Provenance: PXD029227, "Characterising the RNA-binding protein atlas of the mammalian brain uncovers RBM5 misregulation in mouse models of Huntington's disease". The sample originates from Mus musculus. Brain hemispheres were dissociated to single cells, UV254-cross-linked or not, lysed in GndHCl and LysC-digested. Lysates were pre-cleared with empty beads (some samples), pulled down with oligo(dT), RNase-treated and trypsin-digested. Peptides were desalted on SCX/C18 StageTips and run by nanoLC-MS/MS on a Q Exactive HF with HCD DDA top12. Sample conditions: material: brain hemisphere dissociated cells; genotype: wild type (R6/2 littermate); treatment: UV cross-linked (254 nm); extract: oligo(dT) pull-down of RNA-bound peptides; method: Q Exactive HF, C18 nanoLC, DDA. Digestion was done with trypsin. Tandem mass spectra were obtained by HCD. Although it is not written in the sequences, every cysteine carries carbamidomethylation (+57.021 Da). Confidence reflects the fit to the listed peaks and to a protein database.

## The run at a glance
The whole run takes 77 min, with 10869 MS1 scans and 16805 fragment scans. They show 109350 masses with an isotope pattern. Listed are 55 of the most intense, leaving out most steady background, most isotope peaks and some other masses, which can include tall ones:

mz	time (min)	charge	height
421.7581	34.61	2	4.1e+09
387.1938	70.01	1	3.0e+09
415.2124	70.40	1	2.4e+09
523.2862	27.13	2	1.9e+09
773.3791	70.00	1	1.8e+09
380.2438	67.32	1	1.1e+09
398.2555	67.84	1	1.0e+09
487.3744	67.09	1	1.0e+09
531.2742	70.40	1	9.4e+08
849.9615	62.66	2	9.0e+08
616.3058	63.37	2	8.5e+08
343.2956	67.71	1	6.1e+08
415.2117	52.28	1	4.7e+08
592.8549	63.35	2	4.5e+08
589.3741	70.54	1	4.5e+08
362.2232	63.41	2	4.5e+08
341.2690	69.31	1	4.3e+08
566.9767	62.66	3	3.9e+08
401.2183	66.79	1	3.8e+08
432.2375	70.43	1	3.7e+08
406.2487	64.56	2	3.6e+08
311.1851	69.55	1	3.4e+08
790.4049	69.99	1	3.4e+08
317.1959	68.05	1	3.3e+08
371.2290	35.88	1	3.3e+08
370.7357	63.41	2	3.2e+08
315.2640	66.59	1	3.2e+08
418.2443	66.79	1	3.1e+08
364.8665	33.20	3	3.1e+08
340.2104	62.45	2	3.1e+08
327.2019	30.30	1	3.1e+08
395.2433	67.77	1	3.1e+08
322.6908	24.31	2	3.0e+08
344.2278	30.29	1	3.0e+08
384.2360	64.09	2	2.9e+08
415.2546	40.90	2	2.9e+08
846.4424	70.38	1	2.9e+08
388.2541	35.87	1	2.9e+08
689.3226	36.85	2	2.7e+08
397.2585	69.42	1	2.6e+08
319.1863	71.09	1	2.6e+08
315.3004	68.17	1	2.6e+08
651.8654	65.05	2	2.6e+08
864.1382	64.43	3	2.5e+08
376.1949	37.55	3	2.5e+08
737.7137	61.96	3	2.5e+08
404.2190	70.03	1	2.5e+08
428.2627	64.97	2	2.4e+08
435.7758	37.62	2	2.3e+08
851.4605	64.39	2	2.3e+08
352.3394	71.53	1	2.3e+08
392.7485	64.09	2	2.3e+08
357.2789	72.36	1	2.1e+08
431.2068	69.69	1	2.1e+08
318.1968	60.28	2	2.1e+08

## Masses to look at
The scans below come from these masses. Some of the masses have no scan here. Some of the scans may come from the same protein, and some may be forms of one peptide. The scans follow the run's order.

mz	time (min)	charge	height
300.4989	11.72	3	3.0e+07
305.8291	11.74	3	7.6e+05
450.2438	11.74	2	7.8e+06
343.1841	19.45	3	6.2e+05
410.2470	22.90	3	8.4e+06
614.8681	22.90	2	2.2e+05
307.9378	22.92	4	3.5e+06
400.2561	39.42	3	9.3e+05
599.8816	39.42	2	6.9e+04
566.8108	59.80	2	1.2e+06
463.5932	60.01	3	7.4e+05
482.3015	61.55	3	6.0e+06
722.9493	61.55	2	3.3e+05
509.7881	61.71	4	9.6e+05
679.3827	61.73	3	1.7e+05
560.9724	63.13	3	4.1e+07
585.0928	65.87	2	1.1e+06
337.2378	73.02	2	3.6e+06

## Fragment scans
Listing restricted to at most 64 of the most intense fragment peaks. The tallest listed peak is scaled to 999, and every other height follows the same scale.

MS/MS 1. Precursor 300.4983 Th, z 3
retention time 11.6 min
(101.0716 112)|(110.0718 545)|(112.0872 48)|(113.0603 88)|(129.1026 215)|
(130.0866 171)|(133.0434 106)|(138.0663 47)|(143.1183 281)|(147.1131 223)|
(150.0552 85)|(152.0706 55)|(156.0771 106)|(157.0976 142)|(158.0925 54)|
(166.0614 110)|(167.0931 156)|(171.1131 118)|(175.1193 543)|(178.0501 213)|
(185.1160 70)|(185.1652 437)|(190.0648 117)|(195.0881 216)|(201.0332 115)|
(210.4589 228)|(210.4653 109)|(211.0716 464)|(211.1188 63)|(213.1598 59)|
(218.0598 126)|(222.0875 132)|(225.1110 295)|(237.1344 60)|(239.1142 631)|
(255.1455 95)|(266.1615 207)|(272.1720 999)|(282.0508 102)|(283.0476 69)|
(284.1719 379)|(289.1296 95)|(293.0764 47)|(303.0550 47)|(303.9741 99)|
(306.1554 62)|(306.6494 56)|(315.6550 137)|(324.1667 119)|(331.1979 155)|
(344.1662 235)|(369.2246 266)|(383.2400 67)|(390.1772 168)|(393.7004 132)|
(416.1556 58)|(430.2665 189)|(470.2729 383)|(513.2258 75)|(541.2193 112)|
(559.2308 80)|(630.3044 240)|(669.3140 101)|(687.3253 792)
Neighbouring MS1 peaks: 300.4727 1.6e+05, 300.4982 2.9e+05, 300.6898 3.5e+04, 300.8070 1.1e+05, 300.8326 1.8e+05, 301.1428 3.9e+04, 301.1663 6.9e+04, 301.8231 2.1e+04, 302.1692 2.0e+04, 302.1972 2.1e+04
Assigned peaks:
mz,ion
147.1131,y1 +K
284.1719,y2 +H
383.2400,y3 +V
470.2729,y4 +S
630.3044,y5 +C
315.6550,y5²⁺
687.3253,y6 +G
344.1662,y6²⁺
393.7004,y7²⁺ +V
213.1598,b2 +IV
129.1026,y1-H2O
130.0866,y1-NH3
266.1615,y2-H2O
306.6494,y5-H2O²⁺
669.3140,y6-H2O
185.1652,a2
306.1554,int. SVH-H2O
324.1667,int. SVH
110.0718,Imm-H
133.0434,Imm-C(cam)
Possible sequences:
* IVGCSVHK, 0.99

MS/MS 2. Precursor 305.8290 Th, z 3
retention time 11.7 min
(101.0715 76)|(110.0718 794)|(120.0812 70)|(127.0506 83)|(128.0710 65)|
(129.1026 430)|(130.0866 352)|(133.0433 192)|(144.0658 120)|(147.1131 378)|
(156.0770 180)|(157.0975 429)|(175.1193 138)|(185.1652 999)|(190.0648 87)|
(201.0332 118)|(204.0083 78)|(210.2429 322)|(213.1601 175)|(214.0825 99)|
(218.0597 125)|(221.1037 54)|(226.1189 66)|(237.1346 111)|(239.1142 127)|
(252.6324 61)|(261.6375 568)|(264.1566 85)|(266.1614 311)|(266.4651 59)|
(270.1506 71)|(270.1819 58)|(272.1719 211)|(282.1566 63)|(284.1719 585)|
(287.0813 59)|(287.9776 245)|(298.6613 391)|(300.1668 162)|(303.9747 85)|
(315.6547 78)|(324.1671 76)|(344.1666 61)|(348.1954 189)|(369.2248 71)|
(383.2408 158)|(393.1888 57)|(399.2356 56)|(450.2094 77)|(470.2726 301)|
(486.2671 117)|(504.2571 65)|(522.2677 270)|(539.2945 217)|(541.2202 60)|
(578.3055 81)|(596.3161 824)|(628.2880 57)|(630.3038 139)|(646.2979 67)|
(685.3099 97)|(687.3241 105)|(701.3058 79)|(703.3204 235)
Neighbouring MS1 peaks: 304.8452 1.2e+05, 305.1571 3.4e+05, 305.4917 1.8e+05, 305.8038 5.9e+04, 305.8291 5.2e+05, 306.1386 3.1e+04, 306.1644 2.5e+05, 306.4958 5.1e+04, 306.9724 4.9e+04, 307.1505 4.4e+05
Assigned peaks:
mz,ion
147.1131,y1 +K
300.1668,y2 +H[+15.9949]
399.2356,y3 +V
486.2671,y4 +S
646.2979,y5 +C
703.3204,y6 +G
213.1601,b2 +IV
270.1819,b3 +G
129.1026,y1-H2O
130.0866,y1-NH3
282.1566,y2-H2O
628.2880,y5-H2O
685.3099,y6-H2O
393.1888,y7-NH3²⁺
185.1652,a2
110.0718,Imm-H
133.0433,Imm-C(cam)
Possible sequences:
* IVGCSVH[+15.9949]K, 0.45

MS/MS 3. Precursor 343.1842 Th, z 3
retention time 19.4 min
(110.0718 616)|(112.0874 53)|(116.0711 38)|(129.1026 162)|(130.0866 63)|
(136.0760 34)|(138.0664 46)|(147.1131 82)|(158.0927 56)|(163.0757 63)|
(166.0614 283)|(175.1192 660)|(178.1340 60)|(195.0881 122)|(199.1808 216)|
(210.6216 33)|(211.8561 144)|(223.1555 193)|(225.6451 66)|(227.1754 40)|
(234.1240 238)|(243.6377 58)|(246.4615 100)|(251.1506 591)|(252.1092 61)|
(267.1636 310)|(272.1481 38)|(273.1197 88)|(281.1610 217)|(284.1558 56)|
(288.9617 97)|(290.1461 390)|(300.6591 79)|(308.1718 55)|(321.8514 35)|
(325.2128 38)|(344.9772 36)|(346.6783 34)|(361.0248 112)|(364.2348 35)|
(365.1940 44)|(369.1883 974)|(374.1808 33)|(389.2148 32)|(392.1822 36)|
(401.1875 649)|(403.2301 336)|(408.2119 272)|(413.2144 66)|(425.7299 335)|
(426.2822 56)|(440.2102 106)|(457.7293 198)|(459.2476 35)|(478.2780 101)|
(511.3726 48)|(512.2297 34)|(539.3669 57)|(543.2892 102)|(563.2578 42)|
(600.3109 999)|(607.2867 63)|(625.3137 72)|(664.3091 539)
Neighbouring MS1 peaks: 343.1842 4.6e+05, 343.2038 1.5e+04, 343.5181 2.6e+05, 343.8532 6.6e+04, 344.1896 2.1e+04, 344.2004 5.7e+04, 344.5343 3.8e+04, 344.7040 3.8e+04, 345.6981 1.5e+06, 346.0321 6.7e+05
Assigned peaks:
mz,ion
175.1192,y1 +R
290.1461,y2 +D
403.2301,y3 +I
607.2867,y5 +GM[+15.9949]
664.3091,y6 +G
401.1875,y7²⁺ +H
457.7293,y8²⁺ +L
227.1754,b2 +IL
364.2348,b3 +H
478.2780,b5 +GG
625.3137,b6 +M[+15.9949]
158.0927,y1-NH3
273.1197,y2-NH3
543.2892,y5-CH4SO
600.3109,y6-CH4SO
369.1883,y7-CH4SO²⁺
392.1822,y7-H2O²⁺
425.7299,y8-CH4SO²⁺
199.1808,a2
321.8514,precursor-CH4SO³⁺
252.1092,int. HGG
308.1718,int. LHG
365.1940,int. LHGG
110.0718,Imm-H
112.0874,Imm-R-NH3
Possible sequences:
* ILHGGM[+15.9949]IDR, 0.99

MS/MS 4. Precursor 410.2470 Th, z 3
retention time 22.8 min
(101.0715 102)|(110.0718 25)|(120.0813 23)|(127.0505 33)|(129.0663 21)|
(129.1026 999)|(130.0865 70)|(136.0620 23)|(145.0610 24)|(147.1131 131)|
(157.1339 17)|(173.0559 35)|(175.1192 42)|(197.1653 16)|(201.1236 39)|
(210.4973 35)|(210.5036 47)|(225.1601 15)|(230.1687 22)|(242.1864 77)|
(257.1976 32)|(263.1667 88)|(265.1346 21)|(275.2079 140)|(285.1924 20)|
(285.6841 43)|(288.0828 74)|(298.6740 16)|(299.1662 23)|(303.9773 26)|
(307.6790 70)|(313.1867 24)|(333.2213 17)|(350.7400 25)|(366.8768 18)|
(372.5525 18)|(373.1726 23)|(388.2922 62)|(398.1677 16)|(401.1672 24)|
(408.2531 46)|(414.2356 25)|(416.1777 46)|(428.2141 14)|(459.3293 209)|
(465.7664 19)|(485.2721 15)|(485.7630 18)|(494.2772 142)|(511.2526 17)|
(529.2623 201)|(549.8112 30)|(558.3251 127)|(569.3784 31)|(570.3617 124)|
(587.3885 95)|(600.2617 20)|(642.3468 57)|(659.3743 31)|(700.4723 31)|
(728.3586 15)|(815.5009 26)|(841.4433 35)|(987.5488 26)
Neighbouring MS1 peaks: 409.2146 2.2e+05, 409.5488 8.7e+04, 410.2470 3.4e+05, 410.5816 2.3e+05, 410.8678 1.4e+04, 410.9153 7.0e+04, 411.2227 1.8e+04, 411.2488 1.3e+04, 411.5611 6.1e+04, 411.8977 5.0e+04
Assigned peaks:
mz,ion
147.1131,y1 +K
275.2079,y2 +K
388.2922,y3 +I
459.3293,y4 +A
230.1687,y4²⁺
587.3885,y5 +Q
700.4723,y6 +L
350.7400,y6²⁺
815.5009,y7 +D
408.2531,y7²⁺
465.7664,y8²⁺ +D
987.5488,y9 +G
494.2772,y9²⁺
558.3251,y10²⁺ +K
372.5525,y10³⁺
242.1864,b2 +LK
414.2356,b4 +GD
529.2623,b5 +D
265.1346,b5²⁺
642.3468,b6 +L
841.4433,b8 +QA
129.1026,y1-H2O
130.0865,y1-NH3
257.1976,y2-H2O
570.3617,y5-NH3
285.6841,y5-NH3²⁺
485.2721,y9-H2O²⁺
485.7630,y9-NH3²⁺
549.8112,y10-NH3²⁺
225.1601,b2-NH3
511.2526,b5-H2O
145.0610,int. GD-CO
173.0559,int. GD
288.0828,int. GDD
313.1867,int. LQA
401.1672,int. GDDL
416.1777,int. KGDD
428.2141,int. DLQA
101.0715,Imm-Q
Possible sequences:
* LKGDDLQAIKK, 0.99

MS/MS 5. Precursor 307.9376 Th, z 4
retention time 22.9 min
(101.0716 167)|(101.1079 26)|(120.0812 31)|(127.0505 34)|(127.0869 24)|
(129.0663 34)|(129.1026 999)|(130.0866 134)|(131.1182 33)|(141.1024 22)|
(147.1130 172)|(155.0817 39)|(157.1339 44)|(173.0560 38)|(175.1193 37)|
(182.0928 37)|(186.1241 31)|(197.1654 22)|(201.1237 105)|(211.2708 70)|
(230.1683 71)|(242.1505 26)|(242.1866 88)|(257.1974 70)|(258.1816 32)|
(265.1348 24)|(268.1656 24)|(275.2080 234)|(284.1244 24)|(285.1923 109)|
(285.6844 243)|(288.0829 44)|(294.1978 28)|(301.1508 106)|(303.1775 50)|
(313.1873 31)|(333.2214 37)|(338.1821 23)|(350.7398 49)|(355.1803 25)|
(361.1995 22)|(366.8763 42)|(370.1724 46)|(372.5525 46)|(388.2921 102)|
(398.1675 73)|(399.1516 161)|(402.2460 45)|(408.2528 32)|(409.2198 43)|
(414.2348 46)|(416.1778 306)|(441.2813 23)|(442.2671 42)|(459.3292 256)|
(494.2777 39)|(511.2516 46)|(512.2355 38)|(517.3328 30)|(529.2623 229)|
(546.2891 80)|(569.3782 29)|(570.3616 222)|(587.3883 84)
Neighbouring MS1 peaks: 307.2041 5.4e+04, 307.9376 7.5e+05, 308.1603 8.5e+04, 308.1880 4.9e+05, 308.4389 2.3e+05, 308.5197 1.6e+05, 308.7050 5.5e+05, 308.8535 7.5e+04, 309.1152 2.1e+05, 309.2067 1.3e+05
Same neutral mass as scan 4, in a different charge state and at about the same time. Shared peaks include scan 4's y3, y4, y4²⁺, y5, y6²⁺, y7²⁺, y9²⁺ and y10³⁺.
Assigned peaks:
mz,ion
147.1130,y1 +K
275.2080,y2 +K
388.2921,y3 +I
459.3292,y4 +A
230.1683,y4²⁺
587.3883,y5 +Q
294.1978,y5²⁺
350.7398,y6²⁺ +L
408.2528,y7²⁺ +D
494.2777,y9²⁺ +GD
372.5525,y10³⁺ +K
242.1866,b2 +LK
414.2348,b4 +GD
529.2623,b5 +D
265.1348,b5²⁺
129.1026,y1-H2O
130.0866,y1-NH3
257.1974,y2-H2O
258.1816,y2-NH3
570.3616,y5-NH3
285.6844,y5-NH3²⁺
141.1024,b3-H2O²⁺
511.2516,b5-H2O
512.2355,b5-NH3
173.0560,int. GD
186.1241,int. KG
242.1505,int. LQ
288.0829,int. GDD
301.1508,int. KGD
313.1873,int. LQA
416.1778,int. KGDD
441.2813,int. QAIK
101.0716,Imm-Q
101.1079,Imm-K
Possible sequences:
* LKGDDLQAIKK, 0.99

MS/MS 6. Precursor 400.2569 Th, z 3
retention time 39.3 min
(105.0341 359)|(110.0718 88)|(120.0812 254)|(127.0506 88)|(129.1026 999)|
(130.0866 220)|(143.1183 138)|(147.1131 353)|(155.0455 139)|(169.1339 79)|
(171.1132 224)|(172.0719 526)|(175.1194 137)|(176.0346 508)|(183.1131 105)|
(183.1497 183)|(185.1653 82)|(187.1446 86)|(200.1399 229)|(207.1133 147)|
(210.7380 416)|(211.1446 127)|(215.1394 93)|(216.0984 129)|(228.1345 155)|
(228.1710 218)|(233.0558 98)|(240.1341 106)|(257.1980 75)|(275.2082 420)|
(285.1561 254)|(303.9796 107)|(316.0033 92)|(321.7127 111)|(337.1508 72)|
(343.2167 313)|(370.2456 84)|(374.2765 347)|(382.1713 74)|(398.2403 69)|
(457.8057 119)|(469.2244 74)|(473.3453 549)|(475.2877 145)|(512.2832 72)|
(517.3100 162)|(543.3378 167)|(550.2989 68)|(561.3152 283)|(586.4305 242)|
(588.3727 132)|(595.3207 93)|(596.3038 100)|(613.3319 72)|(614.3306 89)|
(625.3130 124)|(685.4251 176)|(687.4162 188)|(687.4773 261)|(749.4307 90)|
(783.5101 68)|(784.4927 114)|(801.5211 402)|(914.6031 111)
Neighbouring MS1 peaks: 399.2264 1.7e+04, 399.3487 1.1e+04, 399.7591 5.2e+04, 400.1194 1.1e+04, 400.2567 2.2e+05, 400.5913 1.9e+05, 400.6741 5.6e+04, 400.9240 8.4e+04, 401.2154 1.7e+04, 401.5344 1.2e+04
Assigned peaks:
mz,ion
147.1131,y1 +K
275.2082,y2 +K
374.2765,y3 +V
473.3453,y4 +V
586.4305,y5 +L
687.4773,y6 +T
801.5211,y7 +N
914.6031,y8 +L
457.8057,y8²⁺
543.3378,y10²⁺ +GN
171.1132,b2 +IG
285.1561,b3 +N
398.2403,b4 +L
512.2832,b5 +N
613.3319,b6 +T
129.1026,y1-H2O
130.0866,y1-NH3
257.1980,y2-H2O
783.5101,y7-H2O
784.4927,y7-NH3
595.3207,b6-H2O
596.3038,b6-NH3
143.1183,a2
370.2456,a4
Possible sequences:
* IGNLNTLVVKK, 0.99

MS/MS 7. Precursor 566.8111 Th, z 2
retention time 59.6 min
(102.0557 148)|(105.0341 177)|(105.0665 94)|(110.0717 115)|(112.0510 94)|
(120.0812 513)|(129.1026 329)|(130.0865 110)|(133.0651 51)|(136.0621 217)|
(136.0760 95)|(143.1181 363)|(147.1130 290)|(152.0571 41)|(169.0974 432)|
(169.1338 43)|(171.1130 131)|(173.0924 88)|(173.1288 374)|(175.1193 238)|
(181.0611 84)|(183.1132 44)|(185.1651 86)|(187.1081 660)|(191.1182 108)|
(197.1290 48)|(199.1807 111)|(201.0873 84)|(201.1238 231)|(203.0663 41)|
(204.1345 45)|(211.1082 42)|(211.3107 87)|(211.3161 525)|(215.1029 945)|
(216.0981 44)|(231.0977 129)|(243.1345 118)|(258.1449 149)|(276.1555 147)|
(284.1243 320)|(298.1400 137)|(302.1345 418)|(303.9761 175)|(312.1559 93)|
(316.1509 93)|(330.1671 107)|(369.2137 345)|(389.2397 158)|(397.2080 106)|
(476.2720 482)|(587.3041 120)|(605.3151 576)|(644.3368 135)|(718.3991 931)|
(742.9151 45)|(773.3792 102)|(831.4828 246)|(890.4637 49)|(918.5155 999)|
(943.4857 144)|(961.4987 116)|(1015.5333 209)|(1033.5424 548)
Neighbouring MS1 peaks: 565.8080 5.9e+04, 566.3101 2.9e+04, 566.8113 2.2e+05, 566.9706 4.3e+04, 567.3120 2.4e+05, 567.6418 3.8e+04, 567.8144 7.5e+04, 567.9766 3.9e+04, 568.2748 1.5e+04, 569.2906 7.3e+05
Assigned peaks:
mz,ion
147.1130,y1 +K
276.1555,y2 +E
389.2397,y3 +L
476.2720,y4 +S
605.3151,y5 +E
718.3991,y6 +L
831.4828,y7 +L
918.5155,y8 +S
1033.5424,y9 +D
215.1029,b2 +VD
302.1345,b3 +S
129.1026,y1-H2O
130.0865,y1-NH3
258.1449,y2-H2O
587.3041,y5-H2O
1015.5333,y9-H2O
284.1243,b3-H2O
397.2080,b4-H2O
187.1081,a2
173.1288,int. SL-CO
183.1132,int. SL-H2O
201.1238,int. SL
203.0663,int. DS
243.1345,int. LE
298.1400,int. DSL-H2O
312.1559,int. LES-H2O
316.1509,int. DSL
330.1671,int. LES
102.0557,Imm-E
Possible sequences:
* VDSLLESLEK, 0.99

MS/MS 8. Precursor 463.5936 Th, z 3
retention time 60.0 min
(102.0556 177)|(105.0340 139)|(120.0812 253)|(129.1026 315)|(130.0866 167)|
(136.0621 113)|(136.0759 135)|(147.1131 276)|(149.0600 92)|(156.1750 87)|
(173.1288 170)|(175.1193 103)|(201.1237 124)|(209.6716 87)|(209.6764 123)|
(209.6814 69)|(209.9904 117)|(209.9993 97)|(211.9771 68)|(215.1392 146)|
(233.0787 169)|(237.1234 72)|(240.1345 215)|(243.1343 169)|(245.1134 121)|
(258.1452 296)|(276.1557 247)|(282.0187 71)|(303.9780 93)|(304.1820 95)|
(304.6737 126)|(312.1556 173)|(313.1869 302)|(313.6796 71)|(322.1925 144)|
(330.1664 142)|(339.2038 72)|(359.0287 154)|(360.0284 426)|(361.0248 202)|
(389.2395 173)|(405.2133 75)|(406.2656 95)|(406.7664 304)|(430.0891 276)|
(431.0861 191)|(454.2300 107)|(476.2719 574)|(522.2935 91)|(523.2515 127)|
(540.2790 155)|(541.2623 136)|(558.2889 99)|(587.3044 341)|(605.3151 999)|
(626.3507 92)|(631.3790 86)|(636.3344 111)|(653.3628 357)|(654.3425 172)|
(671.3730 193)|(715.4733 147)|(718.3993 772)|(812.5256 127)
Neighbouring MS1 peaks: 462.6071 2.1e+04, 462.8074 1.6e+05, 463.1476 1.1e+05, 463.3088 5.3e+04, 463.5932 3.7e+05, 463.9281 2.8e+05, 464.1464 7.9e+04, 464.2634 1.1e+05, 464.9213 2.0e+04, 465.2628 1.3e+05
Relative to scan 7, this peptide measures about 256.15 Da heavier. Recurring here: scan 7's y1, y2, y3, y4, y5 and y6. Shifted by that mass: that scan's b3 to 558.2889 (b5 here).
Assigned peaks:
mz,ion
147.1131,y1 +K
276.1557,y2 +E
389.2395,y3 +L
476.2719,y4 +S
605.3151,y5 +E
718.3993,y6 +L
558.2889,b5
671.3730,b6 +L
129.1026,y1-H2O
130.0866,y1-NH3
258.1452,y2-H2O
587.3044,y5-H2O
240.1345,b2-NH3
339.2038,b3-NH3
454.2300,b4-NH3
540.2790,b5-H2O
541.2623,b5-NH3
653.3628,b6-H2O
654.3425,b6-NH3
173.1288,int. SL-CO
201.1237,int. SL
215.1392,int. LE-CO
243.1343,int. LE
312.1556,int. LES-H2O
330.1664,int. LES
102.0556,Imm-E
Possible sequences:
* QKVDSLLESLEK, 0.99

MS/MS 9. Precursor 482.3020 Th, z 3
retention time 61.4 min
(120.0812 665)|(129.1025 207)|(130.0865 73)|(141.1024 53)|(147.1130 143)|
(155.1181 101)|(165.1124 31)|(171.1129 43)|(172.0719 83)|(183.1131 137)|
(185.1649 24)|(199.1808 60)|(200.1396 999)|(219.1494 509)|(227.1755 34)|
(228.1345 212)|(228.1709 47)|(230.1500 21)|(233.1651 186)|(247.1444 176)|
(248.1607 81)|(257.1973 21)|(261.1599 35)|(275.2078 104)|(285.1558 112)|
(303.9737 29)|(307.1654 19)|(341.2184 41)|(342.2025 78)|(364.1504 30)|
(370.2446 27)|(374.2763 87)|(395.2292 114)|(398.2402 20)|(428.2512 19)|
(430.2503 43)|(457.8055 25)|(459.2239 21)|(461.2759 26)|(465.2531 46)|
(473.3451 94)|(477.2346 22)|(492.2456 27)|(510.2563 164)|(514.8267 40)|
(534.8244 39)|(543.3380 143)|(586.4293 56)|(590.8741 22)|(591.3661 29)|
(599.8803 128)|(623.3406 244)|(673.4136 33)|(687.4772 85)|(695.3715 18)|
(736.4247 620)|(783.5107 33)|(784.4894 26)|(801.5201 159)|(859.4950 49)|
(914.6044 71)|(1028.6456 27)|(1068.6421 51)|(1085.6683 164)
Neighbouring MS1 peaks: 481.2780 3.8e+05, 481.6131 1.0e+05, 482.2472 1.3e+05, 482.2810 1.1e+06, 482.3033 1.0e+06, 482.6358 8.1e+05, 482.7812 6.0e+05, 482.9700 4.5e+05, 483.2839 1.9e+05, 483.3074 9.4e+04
Against scan 6, this peptide measures about 246.14 Da heavier. The peaks in common include scan 6's y3, y4, y5, y6, y7, y8, y8²⁺ and y10²⁺.
Assigned peaks:
mz,ion
147.1130,y1 +K
275.2078,y2 +K
374.2763,y3 +V
473.3451,y4 +V
586.4293,y5 +L
687.4772,y6 +T
801.5201,y7 +N
914.6044,y8 +L
457.8055,y8²⁺
1028.6456,y9 +N
514.8267,y9²⁺
1085.6683,y10 +G
543.3380,y10²⁺
599.8803,y11²⁺ +I
673.4136,y12²⁺ +F
247.1444,b2 +VF
129.1025,y1-H2O
130.0865,y1-NH3
257.1973,y2-H2O
783.5107,y7-H2O
784.4894,y7-NH3
1068.6421,y10-NH3
534.8244,y10-NH3²⁺
590.8741,y11-H2O²⁺
591.3661,y11-NH3²⁺
219.1494,a2
171.1129,int. IG
172.0719,int. GN
228.1709,int. VK
233.1651,int. FI-CO
261.1599,int. FI
285.1558,int. IGN
398.2402,int. IGNL
428.2512,int. NTLV
120.0812,Imm-F
Possible sequences:
* VFIGNLNTLVVKK, 0.99
Likely also present: NILIDFTK/2 at m/z 482.28, with b2 228.1345, y2 248.1607, b3 341.2184, y3 395.2292, y4 510.2563, y5 623.3406, y6 736.4247

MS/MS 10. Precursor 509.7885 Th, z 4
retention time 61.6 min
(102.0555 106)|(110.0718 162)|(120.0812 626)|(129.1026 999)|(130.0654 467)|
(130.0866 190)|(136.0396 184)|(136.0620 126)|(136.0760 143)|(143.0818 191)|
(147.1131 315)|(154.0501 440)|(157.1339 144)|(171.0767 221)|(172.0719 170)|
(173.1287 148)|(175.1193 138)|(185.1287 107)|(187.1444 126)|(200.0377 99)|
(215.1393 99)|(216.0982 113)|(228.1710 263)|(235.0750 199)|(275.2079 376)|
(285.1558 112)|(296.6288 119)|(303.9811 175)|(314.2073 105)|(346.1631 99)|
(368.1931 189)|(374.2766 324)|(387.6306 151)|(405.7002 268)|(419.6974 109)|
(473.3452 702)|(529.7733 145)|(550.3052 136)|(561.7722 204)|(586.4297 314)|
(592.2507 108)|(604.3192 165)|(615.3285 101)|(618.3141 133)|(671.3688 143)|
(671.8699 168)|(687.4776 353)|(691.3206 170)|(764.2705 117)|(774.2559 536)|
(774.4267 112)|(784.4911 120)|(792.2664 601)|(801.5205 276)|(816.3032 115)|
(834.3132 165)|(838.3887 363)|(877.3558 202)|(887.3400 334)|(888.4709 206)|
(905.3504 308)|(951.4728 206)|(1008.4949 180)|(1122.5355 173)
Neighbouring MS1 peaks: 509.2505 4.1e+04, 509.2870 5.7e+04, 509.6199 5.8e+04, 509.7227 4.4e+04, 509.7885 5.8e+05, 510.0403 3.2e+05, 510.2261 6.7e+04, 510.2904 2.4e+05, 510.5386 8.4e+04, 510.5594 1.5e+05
Relative to scan 9, this peptide measures about 591.24 Da heavier. Recurring here: that scan's y1, y2, y3, y4, y5, y6 and y7. Moved by the same mass: scan 9's b2 to 838.3887 (b7 here).
Assigned peaks:
mz,ion
147.1131,y1 +K
275.2079,y2 +K
374.2766,y3 +V
473.3452,y4 +V
586.4297,y5 +L
687.4776,y6 +T
801.5205,y7 +N
235.0750,b2 +SM[+15.9949]
592.2507,b5 +NSR
296.6288,b5²⁺
691.3206,b6 +V
346.1631,b6²⁺
838.3887,b7 +F
419.6974,b7²⁺
951.4728,b8 +I
1008.4949,b9 +G
1122.5355,b10 +N
561.7722,b10²⁺
618.3141,b11²⁺ +L
129.1026,y1-H2O
130.0866,y1-NH3
784.4911,y7-NH3
171.0767,b2-CH4SO
285.1558,int. IGN
314.2073,int. TLV
120.0812,Imm-F
Possible sequences:
* SM[+15.9949]NSRVFIGNLNTLVVKK, 0.99

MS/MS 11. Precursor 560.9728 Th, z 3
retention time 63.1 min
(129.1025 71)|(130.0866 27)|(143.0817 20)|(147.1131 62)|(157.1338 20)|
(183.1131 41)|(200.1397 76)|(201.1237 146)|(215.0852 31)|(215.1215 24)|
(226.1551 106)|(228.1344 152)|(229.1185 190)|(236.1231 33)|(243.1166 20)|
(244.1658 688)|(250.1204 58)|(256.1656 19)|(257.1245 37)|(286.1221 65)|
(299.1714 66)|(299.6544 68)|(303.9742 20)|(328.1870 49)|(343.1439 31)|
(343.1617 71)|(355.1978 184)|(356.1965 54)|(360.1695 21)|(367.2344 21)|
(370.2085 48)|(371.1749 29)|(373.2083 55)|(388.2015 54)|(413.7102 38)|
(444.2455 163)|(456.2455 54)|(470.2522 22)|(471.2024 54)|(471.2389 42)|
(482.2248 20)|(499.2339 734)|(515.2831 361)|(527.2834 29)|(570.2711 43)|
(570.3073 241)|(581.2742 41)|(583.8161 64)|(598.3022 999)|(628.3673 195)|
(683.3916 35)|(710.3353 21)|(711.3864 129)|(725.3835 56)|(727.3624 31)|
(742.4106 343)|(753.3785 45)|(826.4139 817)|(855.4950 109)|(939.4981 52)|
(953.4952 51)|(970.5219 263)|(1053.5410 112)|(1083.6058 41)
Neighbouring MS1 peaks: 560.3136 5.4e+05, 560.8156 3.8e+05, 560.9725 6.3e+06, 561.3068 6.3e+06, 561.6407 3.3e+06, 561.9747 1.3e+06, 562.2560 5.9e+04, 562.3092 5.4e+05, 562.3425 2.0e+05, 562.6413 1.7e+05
Assigned peaks: none made
Possible sequences: no peptide assigned

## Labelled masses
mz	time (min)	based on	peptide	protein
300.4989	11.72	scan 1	IVGCSVHK	Hnrnpc (or a close relative)
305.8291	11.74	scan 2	IVGCSVH[+15.9949]K (only a guess)	Hnrnpc (or a close relative), if the peptide is right
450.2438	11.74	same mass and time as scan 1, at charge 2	IVGCSVHK	Hnrnpc (or a close relative)
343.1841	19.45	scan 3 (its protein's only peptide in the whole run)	ILHGGM[+15.9949]IDR	Pals2 (rests on one peptide)
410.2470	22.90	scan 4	LKGDDLQAIKK	Hnrnpc
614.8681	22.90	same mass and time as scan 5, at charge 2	LKGDDLQAIKK	Hnrnpc
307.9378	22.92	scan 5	LKGDDLQAIKK	Hnrnpc
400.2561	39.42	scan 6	IGNLNTLVVKK	Hnrnpc
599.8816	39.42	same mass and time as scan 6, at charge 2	IGNLNTLVVKK	Hnrnpc
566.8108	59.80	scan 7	VDSLLESLEK	Hnrnpc
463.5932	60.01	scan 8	QKVDSLLESLEK	Hnrnpc
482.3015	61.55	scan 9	VFIGNLNTLVVKK	Hnrnpc
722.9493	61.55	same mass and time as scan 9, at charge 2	VFIGNLNTLVVKK	Hnrnpc
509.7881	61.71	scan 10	SM[+15.9949]NSRVFIGNLNTLVVKK	Hnrnpc
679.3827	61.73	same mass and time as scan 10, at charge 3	SM[+15.9949]NSRVFIGNLNTLVVKK	Hnrnpc
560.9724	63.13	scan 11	not assigned	-
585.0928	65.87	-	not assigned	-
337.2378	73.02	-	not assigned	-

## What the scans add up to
- Scans 1, 4, 5, 6, 7, 8, 9 and 10: 7 peptides of Heterogeneous nuclear ribonucleoproteins C1/C2 (Hnrnpc, Q9Z204). These scans cover residues 13-30, 43-50, 189-199 and 206-217 of its 313 residues. 1 of the peptides could also come from a close relative. Scan 2 may belong here too.